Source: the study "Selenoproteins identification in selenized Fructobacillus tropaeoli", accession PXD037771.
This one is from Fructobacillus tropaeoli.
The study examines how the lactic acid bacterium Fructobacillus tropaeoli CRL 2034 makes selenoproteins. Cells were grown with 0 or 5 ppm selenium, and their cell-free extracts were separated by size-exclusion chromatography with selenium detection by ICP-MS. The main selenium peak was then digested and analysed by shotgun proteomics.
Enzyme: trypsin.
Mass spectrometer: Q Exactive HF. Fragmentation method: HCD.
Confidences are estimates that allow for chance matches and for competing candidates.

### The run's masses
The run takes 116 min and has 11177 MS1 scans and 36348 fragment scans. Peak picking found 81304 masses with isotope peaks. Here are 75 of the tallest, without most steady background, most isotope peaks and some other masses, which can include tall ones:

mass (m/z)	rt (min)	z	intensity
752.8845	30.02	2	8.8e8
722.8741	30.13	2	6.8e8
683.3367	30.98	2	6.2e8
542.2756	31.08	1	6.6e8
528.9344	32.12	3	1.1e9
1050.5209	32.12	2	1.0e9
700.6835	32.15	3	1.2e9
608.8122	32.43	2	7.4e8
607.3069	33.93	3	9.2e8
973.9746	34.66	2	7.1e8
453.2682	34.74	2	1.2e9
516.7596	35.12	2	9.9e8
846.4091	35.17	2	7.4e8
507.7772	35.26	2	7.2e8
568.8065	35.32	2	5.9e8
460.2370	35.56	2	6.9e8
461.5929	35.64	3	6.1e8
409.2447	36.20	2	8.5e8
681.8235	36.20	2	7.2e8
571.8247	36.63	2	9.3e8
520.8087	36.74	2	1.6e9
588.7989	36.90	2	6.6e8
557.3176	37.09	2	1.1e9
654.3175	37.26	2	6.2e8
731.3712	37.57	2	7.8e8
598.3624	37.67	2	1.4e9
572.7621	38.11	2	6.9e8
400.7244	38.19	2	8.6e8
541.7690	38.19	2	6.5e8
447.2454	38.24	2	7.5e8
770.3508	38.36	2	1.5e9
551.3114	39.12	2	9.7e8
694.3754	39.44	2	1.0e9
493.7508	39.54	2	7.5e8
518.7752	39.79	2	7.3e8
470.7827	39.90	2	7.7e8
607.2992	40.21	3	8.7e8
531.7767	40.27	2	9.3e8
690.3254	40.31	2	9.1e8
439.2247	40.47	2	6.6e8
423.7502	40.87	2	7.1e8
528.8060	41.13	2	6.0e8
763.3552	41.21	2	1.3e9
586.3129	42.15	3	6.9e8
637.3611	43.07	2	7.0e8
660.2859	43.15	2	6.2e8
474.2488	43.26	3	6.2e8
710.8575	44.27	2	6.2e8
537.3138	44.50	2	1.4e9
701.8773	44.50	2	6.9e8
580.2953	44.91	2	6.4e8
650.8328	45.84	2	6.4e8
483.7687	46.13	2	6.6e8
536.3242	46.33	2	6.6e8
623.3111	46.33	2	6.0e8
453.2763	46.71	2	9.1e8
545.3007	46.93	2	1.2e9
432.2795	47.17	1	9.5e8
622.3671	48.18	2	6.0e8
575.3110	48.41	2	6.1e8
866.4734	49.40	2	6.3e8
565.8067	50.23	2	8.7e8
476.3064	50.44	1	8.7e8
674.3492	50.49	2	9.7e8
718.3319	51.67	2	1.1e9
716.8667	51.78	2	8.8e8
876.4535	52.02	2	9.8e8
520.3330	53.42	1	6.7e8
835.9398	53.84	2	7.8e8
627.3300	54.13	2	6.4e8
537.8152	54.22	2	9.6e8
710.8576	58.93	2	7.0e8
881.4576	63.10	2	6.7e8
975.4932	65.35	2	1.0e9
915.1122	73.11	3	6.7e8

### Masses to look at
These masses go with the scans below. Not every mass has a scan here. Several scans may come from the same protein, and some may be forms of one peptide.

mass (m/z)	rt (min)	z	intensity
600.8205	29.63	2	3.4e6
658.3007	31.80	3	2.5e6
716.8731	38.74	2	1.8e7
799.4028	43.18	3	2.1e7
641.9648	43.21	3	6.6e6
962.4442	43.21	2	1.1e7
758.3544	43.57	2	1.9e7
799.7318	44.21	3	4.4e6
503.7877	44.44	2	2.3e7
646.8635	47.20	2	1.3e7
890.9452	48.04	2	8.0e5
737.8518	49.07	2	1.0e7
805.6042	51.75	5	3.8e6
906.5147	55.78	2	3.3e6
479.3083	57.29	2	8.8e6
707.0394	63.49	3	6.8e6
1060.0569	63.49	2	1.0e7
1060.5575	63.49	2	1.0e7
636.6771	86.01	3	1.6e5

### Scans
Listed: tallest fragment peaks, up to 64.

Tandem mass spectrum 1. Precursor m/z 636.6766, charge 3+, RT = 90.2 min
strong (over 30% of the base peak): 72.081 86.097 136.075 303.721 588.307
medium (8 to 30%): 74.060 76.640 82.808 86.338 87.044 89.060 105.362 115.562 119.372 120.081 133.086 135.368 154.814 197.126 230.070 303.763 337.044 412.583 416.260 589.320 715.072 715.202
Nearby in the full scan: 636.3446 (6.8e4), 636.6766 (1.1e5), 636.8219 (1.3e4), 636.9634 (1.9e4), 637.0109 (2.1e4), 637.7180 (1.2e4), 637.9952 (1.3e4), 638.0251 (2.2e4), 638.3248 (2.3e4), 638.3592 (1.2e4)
Leading candidate: no reliable match

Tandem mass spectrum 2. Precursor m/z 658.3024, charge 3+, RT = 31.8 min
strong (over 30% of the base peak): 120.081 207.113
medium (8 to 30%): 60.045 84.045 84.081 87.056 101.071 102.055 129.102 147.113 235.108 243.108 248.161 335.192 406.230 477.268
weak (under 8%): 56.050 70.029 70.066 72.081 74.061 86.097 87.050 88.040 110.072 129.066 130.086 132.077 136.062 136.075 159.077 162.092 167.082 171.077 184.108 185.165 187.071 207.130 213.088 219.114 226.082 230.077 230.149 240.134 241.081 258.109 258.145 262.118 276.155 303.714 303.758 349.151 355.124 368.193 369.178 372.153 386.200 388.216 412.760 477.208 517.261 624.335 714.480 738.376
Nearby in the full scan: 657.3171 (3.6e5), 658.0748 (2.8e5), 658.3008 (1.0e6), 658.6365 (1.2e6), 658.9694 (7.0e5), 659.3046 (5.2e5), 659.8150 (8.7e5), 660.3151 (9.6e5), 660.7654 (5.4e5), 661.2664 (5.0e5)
Leading candidate: SFNQEKQEEDNFAASTK, probability 99%
Protein: ATPase and permease component (MdlB) (R53137_KAKDMLNK_01355, A0ABM9MZV4)
What each peak is: 207.113 a2; 120.081 immonium F; 129.102 y1-H2O; 87.056 immonium N; 235.108 b2; 477.268 y5; 84.081 immonium K-NH3; 406.230 y4; 102.055 immonium E; 101.071 immonium Q; 335.192 y3; 84.045 immonium E-H2O; 147.113 y1; 243.108 int NQ; 248.161 y2; 60.045 a1; 240.134 int EK-H2O; 372.153 int NQE; 624.335 y6; 130.086 y1-NH3; 74.061 y1 2+; 258.109 int QE; 262.118 int FN; 258.145 int EK; 349.151 b3; 88.040 immonium D; 386.200 int QEK; 219.114 int FA; 230.149 y2-H2O; 230.077 int DN; 388.216 y4-H2O; 159.077 int AS; 738.376 y7; 477.208 b4; 368.193 int QEK-H2O

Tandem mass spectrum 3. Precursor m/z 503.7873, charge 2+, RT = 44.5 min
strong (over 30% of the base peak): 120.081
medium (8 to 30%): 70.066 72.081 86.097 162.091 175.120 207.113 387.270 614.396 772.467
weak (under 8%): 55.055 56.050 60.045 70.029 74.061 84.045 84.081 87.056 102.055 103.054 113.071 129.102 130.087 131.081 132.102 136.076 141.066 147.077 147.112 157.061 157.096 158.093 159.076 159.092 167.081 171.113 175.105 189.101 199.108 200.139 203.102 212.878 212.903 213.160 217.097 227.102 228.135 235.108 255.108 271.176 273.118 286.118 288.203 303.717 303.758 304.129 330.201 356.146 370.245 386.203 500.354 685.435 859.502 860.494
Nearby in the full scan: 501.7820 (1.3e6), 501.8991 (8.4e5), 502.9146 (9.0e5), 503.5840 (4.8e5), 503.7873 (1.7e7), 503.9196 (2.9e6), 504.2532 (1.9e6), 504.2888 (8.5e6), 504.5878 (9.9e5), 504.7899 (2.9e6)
Leading candidate: FSSANLVIR, probability 99%
Protein: ATPase and permease component (MdlB) (R53137_KAKDMLNK_01355, A0ABM9MZV4)
What each peak is: 120.081 immonium F; 207.113 a2; 86.097 immonium L/I; 72.081 immonium V; 772.467 y7; 175.120 y1; 614.396 y5; 387.270 y3; 217.097 b2-H2O; 235.108 b2; 304.129 b3-H2O; 500.354 y4; 288.203 y2; 685.435 y6; 60.045 immonium S; 859.502 y8; 87.056 immonium N; 131.081 int SA-CO; 159.076 int SA; 271.176 y2-NH3; 255.108 int SAN-H2O; 386.203 int SANL; 273.118 int SAN; 228.135 int NL; 158.093 y1-NH3; 200.139 int NL-CO; 370.245 y3-NH3; 213.160 int LV; 141.066 int SA-H2O

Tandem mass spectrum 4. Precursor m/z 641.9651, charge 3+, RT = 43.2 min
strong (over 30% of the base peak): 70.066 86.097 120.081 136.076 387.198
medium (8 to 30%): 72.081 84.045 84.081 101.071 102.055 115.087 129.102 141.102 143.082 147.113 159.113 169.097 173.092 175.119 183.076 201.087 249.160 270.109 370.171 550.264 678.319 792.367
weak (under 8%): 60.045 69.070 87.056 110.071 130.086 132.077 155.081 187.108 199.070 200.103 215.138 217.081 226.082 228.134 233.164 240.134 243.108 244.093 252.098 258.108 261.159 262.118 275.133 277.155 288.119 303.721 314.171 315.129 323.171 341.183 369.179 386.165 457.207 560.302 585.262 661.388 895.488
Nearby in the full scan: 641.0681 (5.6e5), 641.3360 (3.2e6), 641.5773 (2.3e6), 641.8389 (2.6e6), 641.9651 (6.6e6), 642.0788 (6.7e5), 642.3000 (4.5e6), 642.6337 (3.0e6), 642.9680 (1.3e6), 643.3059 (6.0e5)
Leading candidate: AADQAQASEFINQYPDR, probability 99%
Protein: ATPase and permease component (MdlB) (R53137_KAKDMLNK_01355, A0ABM9MZV4)
What each peak is: 86.097 immonium L/I; 120.081 immonium F; 70.066 immonium P; 387.198 y3; 136.076 immonium Y; 175.119 y1; 550.264 y4; 102.055 immonium E; 270.109 int ASE-H2O; 143.082 b2; 115.087 a2; 101.071 immonium Q; 84.045 immonium E-H2O; 792.367 y6; 678.319 y5; 370.171 y3-NH3; 288.119 int ASE; 457.207 b5; 244.093 int DQ; 60.045 immonium S; 243.108 int NQ; 87.056 immonium N; 200.103 int QA; 233.164 int FI-CO; 386.165 b4; 315.129 int ADQ; 258.108 b3; 217.081 int SE; 585.262 b6; 228.134 int IN; 199.070 int SE-H2O; 261.159 int FI

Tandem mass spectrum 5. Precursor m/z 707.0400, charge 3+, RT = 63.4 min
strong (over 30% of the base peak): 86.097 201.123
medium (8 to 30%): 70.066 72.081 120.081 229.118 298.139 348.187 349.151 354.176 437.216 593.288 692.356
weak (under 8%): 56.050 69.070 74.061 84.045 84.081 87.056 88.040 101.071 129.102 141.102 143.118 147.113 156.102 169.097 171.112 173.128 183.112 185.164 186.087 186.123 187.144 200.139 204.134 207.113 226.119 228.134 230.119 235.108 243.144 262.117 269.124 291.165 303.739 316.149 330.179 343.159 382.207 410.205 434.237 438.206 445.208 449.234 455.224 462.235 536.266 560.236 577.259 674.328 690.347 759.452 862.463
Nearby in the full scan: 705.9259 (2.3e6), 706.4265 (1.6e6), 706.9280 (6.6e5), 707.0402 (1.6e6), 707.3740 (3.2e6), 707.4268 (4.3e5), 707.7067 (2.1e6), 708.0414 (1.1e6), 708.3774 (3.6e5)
Leading candidate: DISFNLPAGQTLGIVGSTGSGK, probability 99%
Protein: ATPase and permease component (MdlB) (R53137_KAKDMLNK_01355, A0ABM9MZV4)
What each peak is: 86.097 immonium L/I; 201.123 a2; 593.288 y7; 229.118 b2; 72.081 immonium V; 692.356 y8; 70.066 immonium P; 349.151 int SFN; 354.176 int PAGQ; 120.081 immonium F; 298.139 b3-H2O; 348.187 y4; 316.149 b3; 204.134 y2; 87.056 immonium N; 449.234 y5; 207.113 int SF-CO; 536.266 y6; 74.061 y1 2+; 455.224 int PAGQT; 143.118 int LG-CO; 169.097 int PA; 235.108 int SF; 141.102 int PA-CO; 445.208 b4-H2O; 291.165 y3; 129.102 y1-H2O; 690.347 b6; 262.117 int FN; 462.235 int ISFN; 101.071 immonium Q; 200.139 int NL-CO; 171.112 int LG; 226.119 int PAG; 862.463 y10; 84.045 immonium Q-NH3; 186.087 int GQ; 577.259 b5; 228.134 int NL; 88.040 a1; 147.113 y1; 84.081 immonium K-NH3; 186.123 y2-H2O; 560.236 b5-NH3; 330.179 y4-H2O; 230.119 b2 iso1

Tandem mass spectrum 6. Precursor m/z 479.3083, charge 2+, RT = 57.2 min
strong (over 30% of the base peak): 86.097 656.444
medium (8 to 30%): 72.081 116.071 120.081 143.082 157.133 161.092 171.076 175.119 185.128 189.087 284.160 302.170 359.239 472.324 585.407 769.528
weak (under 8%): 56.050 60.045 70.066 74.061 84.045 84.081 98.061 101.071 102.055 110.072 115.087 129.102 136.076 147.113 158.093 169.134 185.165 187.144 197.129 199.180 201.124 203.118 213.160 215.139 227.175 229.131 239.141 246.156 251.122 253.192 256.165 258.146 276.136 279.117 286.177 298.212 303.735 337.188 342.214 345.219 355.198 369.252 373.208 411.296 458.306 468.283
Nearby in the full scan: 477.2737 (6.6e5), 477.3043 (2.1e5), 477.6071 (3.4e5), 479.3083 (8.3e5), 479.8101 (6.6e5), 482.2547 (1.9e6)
Leading candidate: STLALLLAR, probability 99%
Protein: ATPase and permease component (MdlB) (R53137_KAKDMLNK_01355, A0ABM9MZV4)
What each peak is: 86.097 immonium L/I; 656.444 y6; 585.407 y5; 284.160 b3-H2O; 472.324 y4; 189.087 b2; 161.092 a2; 359.239 y3; 175.119 y1; 171.076 b2-H2O; 185.128 int LA; 769.528 y7; 157.133 int LA-CO; 302.170 b3; 298.212 int LAL; 246.156 y2; 373.208 b4; 187.144 int TL-CO; 227.175 int LL; 229.131 y2-NH3; 60.045 a1; 342.214 y3-NH3; 355.198 b4-H2O; 199.180 int LL-CO; 74.061 immonium T; 215.139 int TL; 411.296 int LALL; 158.093 y1-NH3; 197.129 int TL-H2O; 468.283 b5-H2O; 286.177 int TLA

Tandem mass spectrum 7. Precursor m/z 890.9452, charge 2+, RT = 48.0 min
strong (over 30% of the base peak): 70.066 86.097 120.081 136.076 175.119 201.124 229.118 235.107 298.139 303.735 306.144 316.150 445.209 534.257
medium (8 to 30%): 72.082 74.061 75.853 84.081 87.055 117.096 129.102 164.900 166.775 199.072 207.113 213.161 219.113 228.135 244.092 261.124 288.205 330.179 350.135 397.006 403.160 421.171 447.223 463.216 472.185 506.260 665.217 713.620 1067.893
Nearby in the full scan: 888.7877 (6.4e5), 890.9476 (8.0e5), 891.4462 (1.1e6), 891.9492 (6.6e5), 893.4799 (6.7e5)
Leading candidate: DLSFAYPNDDKQVLR, probability 90%
Protein: ATPase and permease component (MdlB) (R53137_KAKDMLNK_01355, A0ABM9MZV4)
What each peak is: 86.097 immonium L/I; 298.139 b3-H2O; 229.118 b2; 136.076 immonium Y; 201.124 a2; 120.081 immonium F; 316.150 b3; 70.066 immonium P; 445.209 b4-H2O; 306.144 int SFA; 534.257 b5; 235.107 int SF; 175.119 y1; 72.082 immonium V; 506.260 a5; 207.113 int SF-CO; 84.081 immonium K-NH3; 463.216 b4; 219.113 int FA; 213.161 int VL; 288.205 y2; 87.055 immonium N; 261.124 int YP; 228.135 int QV

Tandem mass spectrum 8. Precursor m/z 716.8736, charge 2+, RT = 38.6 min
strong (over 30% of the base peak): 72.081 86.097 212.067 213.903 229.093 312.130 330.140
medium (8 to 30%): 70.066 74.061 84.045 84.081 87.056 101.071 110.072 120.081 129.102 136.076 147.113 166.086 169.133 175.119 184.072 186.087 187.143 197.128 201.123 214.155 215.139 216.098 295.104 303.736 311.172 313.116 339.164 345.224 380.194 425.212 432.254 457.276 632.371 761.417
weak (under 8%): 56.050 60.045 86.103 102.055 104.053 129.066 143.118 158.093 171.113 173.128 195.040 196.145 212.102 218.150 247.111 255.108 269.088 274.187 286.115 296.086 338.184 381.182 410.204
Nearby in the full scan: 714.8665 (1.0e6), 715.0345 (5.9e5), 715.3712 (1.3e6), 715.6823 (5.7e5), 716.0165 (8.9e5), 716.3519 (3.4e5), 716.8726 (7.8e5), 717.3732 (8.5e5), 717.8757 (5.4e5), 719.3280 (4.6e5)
Leading candidate: NNTITQESLSAVR, probability 99%
Protein: ATPase and permease component (MdlB) (R53137_KAKDMLNK_01355, A0ABM9MZV4)
What each peak is: 229.093 b2; 86.097 immonium L/I; 312.130 b3-H2O; 72.081 immonium V; 330.140 b3; 212.067 b2-NH3; 175.119 y1; 632.371 y6; 432.254 y4; 74.061 immonium T; 87.056 a1; 425.212 b4-H2O; 84.045 immonium E-H2O; 197.128 int TI-H2O; 101.071 immonium Q; 313.116 b3-NH3; 215.139 int TI; 761.417 y7; 187.143 int TI-CO; 345.224 y3; 201.123 int SL; 216.098 int NT; 143.118 int AV-CO; 158.093 y1-NH3; 102.055 immonium E; 274.187 y2; 173.128 int SL-CO; 60.045 immonium S; 171.113 int AV

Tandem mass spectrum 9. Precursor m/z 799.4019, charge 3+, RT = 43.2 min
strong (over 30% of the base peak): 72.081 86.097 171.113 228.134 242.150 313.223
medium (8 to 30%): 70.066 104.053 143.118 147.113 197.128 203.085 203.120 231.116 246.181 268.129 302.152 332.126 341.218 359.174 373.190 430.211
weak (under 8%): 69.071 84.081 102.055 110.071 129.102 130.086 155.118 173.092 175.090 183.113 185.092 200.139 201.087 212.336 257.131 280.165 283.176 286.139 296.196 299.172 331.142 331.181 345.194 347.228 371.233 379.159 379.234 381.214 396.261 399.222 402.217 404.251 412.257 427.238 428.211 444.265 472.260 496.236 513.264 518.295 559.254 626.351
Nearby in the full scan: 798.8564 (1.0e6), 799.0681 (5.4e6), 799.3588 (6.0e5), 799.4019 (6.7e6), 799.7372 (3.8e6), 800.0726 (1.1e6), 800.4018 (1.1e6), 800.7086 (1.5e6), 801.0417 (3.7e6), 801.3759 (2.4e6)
Leading candidate: IGAVMAEPSTINIHENAENGTVK selected as M+1, probability 75%
Protein: ATPase and permease component (MdlB) (R53137_KAKDMLNK_01355, A0ABM9MZV4), if the peptide is right
What each peak is: 242.150 b3; 171.113 b2; 86.097 immonium L/I; 313.223 a4; 72.081 immonium V; 228.134 int IN; 341.218 b4; 143.118 a2; 203.085 int MA; 359.174 int GAVM; 147.113 y1; 302.152 int AVM; 268.129 int PST-H2O; 70.066 immonium P; 373.190 int AVMA; 104.053 immonium M; 332.126 int MAE; 246.181 y2; 203.120 int VM-CO; 231.116 int VM; 175.090 int MA-CO; 129.102 y1-H2O; 201.087 int AE; 286.139 int PST; 200.139 int IN-CO; 513.264 int PSTIN; 518.295 y5; 404.251 y4; 130.086 y1-NH3; 84.081 immonium K-NH3; 185.092 int PS; 626.351 int PSTINI; 399.222 int PSTI; 110.071 immonium H; 102.055 immonium E; 173.092 int AE-CO; 472.260 b5; 444.265 a5; 347.228 y3

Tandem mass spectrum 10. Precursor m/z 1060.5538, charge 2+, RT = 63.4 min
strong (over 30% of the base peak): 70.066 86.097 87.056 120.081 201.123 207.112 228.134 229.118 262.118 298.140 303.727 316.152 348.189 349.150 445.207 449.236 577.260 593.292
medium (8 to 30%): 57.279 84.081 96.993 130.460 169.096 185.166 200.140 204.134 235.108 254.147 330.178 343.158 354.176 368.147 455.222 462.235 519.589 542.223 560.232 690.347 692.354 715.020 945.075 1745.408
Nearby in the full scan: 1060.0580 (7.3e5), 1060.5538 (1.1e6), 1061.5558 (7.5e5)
Leading candidate: DISFNLPAGQTLGIVGSTGSGK selected as M+1, probability 90%
Protein: ATPase and permease component (MdlB) (R53137_KAKDMLNK_01355, A0ABM9MZV4)
What each peak is: 86.097 immonium L/I; 349.150 int SFN; 120.081 immonium F; 593.292 y7; 229.118 b2; 201.123 a2; 298.140 b3-H2O; 87.056 immonium N; 70.066 immonium P; 348.189 y4; 445.207 b4-H2O; 228.134 int NL; 316.152 b3; 449.236 y5; 577.260 b5; 262.118 int FN; 207.112 int SF-CO; 354.176 int PAGQ; 204.134 y2; 690.347 b6; 692.354 y8; 200.140 int NL-CO; 462.235 int ISFN; 330.178 y4-H2O; 169.096 int PA; 235.108 int SF; 455.222 int PAGQT; 560.232 b5-NH3; 84.081 immonium K-NH3

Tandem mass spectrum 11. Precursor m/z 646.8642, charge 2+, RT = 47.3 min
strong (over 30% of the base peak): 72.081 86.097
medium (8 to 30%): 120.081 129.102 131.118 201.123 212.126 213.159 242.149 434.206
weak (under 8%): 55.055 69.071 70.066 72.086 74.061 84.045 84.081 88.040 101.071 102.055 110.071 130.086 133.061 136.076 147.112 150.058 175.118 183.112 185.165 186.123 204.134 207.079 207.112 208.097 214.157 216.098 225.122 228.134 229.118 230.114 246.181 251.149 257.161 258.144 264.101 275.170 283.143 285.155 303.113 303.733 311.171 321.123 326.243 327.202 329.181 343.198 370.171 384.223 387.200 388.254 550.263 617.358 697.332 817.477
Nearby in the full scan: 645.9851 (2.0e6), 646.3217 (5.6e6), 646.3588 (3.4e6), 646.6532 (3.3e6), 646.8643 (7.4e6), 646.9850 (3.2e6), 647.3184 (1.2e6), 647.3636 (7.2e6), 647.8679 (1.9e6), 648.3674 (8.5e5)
Leading candidate: IQSFSLTQIQK, probability 99%
Protein: ATPase and permease component (MdlB) (R53137_KAKDMLNK_01355, A0ABM9MZV4)
What each peak is: 86.097 immonium L/I; 242.149 b2; 129.102 y1-H2O; 120.081 immonium F; 147.112 y1; 225.122 b2-NH3; 84.081 immonium K-NH3; 101.071 immonium Q; 84.045 immonium Q-NH3; 617.358 y5; 329.181 b3; 258.144 y2-NH3; 130.086 y1-NH3; 275.170 y2; 388.254 y3; 257.161 y2-H2O; 817.477 y7; 214.157 a2; 311.171 b3-H2O; 74.061 immonium T; 343.198 int LTQ

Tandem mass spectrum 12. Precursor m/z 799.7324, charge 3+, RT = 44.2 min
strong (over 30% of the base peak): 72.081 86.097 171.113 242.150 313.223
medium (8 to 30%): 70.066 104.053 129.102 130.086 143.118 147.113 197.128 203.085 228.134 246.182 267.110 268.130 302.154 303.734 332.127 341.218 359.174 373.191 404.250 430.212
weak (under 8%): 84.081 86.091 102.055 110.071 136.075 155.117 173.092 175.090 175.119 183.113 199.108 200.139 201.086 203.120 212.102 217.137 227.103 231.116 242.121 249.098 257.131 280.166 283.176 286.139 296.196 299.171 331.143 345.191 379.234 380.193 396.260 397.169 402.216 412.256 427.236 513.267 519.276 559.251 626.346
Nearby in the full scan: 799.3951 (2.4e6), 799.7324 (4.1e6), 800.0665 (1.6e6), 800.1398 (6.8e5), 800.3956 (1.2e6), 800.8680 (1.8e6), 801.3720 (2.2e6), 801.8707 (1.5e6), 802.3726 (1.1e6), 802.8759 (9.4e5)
Leading candidate: no reliable match

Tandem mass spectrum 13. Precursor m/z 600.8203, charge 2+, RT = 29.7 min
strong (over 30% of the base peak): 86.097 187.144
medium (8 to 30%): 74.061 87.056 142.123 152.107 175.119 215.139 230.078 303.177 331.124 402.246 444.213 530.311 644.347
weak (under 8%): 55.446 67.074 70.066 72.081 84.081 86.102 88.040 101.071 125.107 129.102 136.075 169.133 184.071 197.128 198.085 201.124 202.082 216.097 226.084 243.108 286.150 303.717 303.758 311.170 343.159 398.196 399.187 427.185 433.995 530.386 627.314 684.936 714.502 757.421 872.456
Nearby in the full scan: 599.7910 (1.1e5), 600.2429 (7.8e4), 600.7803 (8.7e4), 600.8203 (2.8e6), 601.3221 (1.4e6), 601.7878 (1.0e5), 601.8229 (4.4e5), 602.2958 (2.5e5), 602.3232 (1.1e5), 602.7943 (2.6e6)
Leading candidate: LTNDINQVQR, probability 99%
Protein: ATPase and permease component (MdlB) (R53137_KAKDMLNK_01355, A0ABM9MZV4)
What each peak is: 86.097 immonium L/I; 187.144 a2; 644.347 y5; 215.139 b2; 175.119 y1; 87.056 immonium N; 402.246 y3; 303.177 y2; 230.078 int ND; 331.124 int TND; 74.061 immonium T; 444.213 b4; 197.128 b2-H2O; 343.159 int NDI; 216.097 int TN; 88.040 immonium D; 627.314 y5-NH3; 286.150 y2-NH3; 243.108 int NQ; 311.170 b3-H2O; 872.456 y7; 101.071 immonium Q; 427.185 b4-NH3; 72.081 immonium V; 202.082 int ND-CO

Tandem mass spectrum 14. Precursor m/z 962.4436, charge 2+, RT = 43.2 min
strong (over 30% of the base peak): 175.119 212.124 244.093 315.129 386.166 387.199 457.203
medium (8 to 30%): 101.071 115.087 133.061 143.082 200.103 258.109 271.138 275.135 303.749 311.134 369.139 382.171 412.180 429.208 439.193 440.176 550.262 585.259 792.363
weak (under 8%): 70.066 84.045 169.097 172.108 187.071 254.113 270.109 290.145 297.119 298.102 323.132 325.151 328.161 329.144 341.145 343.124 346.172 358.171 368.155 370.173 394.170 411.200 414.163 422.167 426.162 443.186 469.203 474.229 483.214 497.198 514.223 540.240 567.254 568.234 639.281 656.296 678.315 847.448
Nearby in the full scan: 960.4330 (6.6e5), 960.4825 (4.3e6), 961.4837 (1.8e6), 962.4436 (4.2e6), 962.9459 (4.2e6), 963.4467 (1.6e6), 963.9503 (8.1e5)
The same neutral mass as scan 4, at another charge and at about the same time. The peaks in common include that scan's b4, b5, b6, y1, y3, y4, y5 and y6.
Leading candidate: AADQAQASEFINQYPDR, probability 99%
Protein: ATPase and permease component (MdlB) (R53137_KAKDMLNK_01355, A0ABM9MZV4)
What each peak is: 387.199 y3; 244.093 int DQ; 175.119 y1; 386.166 b4; 457.203 b5; 315.129 int ADQ; 550.262 y4; 143.082 b2; 258.109 b3; 200.103 int QA; 101.071 immonium Q; 440.176 b5-NH3; 792.363 y6; 115.087 a2; 439.193 b5-H2O; 429.208 a5; 369.139 b4-NH3; 585.259 b6; 271.138 int AQA; 370.173 y3-NH3; 678.315 y5; 84.045 immonium E-H2O; 368.155 b4-H2O; 656.296 b7; 568.234 b6-NH3; 172.108 int QA-CO; 328.161 int QAQ; 358.171 a4; 187.071 int AD; 443.186 int DQAQ; 567.254 b6-H2O; 70.066 immonium P; 290.145 y2

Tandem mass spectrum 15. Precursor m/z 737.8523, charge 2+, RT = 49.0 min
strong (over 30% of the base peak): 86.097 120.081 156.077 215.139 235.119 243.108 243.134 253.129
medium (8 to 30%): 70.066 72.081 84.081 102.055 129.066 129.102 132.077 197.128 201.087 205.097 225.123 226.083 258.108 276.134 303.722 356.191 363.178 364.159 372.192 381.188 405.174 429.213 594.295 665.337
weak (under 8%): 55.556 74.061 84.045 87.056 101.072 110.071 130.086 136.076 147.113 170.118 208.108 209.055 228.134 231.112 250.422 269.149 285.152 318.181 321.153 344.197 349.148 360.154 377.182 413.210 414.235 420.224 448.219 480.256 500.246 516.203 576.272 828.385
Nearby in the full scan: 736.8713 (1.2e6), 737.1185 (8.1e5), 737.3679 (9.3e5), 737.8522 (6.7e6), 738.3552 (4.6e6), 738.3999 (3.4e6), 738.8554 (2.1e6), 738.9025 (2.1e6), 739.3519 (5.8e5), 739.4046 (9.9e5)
Leading candidate: no reliable match

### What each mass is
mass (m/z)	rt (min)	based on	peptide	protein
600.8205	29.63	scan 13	LTNDINQVQR	ATPase and permease component (MdlB) (A0ABM9MZV4)
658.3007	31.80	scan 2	SFNQEKQEEDNFAASTK	ATPase and permease component (MdlB) (A0ABM9MZV4)
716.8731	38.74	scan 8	NNTITQESLSAVR	ATPase and permease component (MdlB) (A0ABM9MZV4)
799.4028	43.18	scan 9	IGAVMAEPSTINIHENAENGTVK selected as M+1 (uncertain)	ATPase and permease component (MdlB) (A0ABM9MZV4), if the peptide is right
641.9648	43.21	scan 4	AADQAQASEFINQYPDR	ATPase and permease component (MdlB) (A0ABM9MZV4)
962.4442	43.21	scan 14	AADQAQASEFINQYPDR	ATPase and permease component (MdlB) (A0ABM9MZV4)
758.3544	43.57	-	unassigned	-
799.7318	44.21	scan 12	unassigned	-
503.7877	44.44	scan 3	FSSANLVIR	ATPase and permease component (MdlB) (A0ABM9MZV4)
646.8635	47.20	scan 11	IQSFSLTQIQK	ATPase and permease component (MdlB) (A0ABM9MZV4)
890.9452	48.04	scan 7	DLSFAYPNDDKQVLR	ATPase and permease component (MdlB) (A0ABM9MZV4)
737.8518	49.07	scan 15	unassigned	-
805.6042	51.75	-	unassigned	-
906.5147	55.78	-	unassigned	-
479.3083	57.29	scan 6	STLALLLAR	ATPase and permease component (MdlB) (A0ABM9MZV4)
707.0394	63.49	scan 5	DISFNLPAGQTLGIVGSTGSGK	ATPase and permease component (MdlB) (A0ABM9MZV4)
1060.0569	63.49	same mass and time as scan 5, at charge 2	DISFNLPAGQTLGIVGSTGSGK	ATPase and permease component (MdlB) (A0ABM9MZV4)
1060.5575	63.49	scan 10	DISFNLPAGQTLGIVGSTGSGK selected as M+1	ATPase and permease component (MdlB) (A0ABM9MZV4)
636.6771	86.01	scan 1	unassigned	-

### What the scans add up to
- Scans 2, 3, 4, 5, 6, 7, 8, 10, 11, 13 and 14: 9 peptides of ATPase and permease component (MdlB) (R53137_KAKDMLNK_01355, A0ABM9MZV4). These scans cover residues 95-124, 190-202, 206-222, 337-382 and 443-459 of its 577 residues. Scan 9 may belong here too.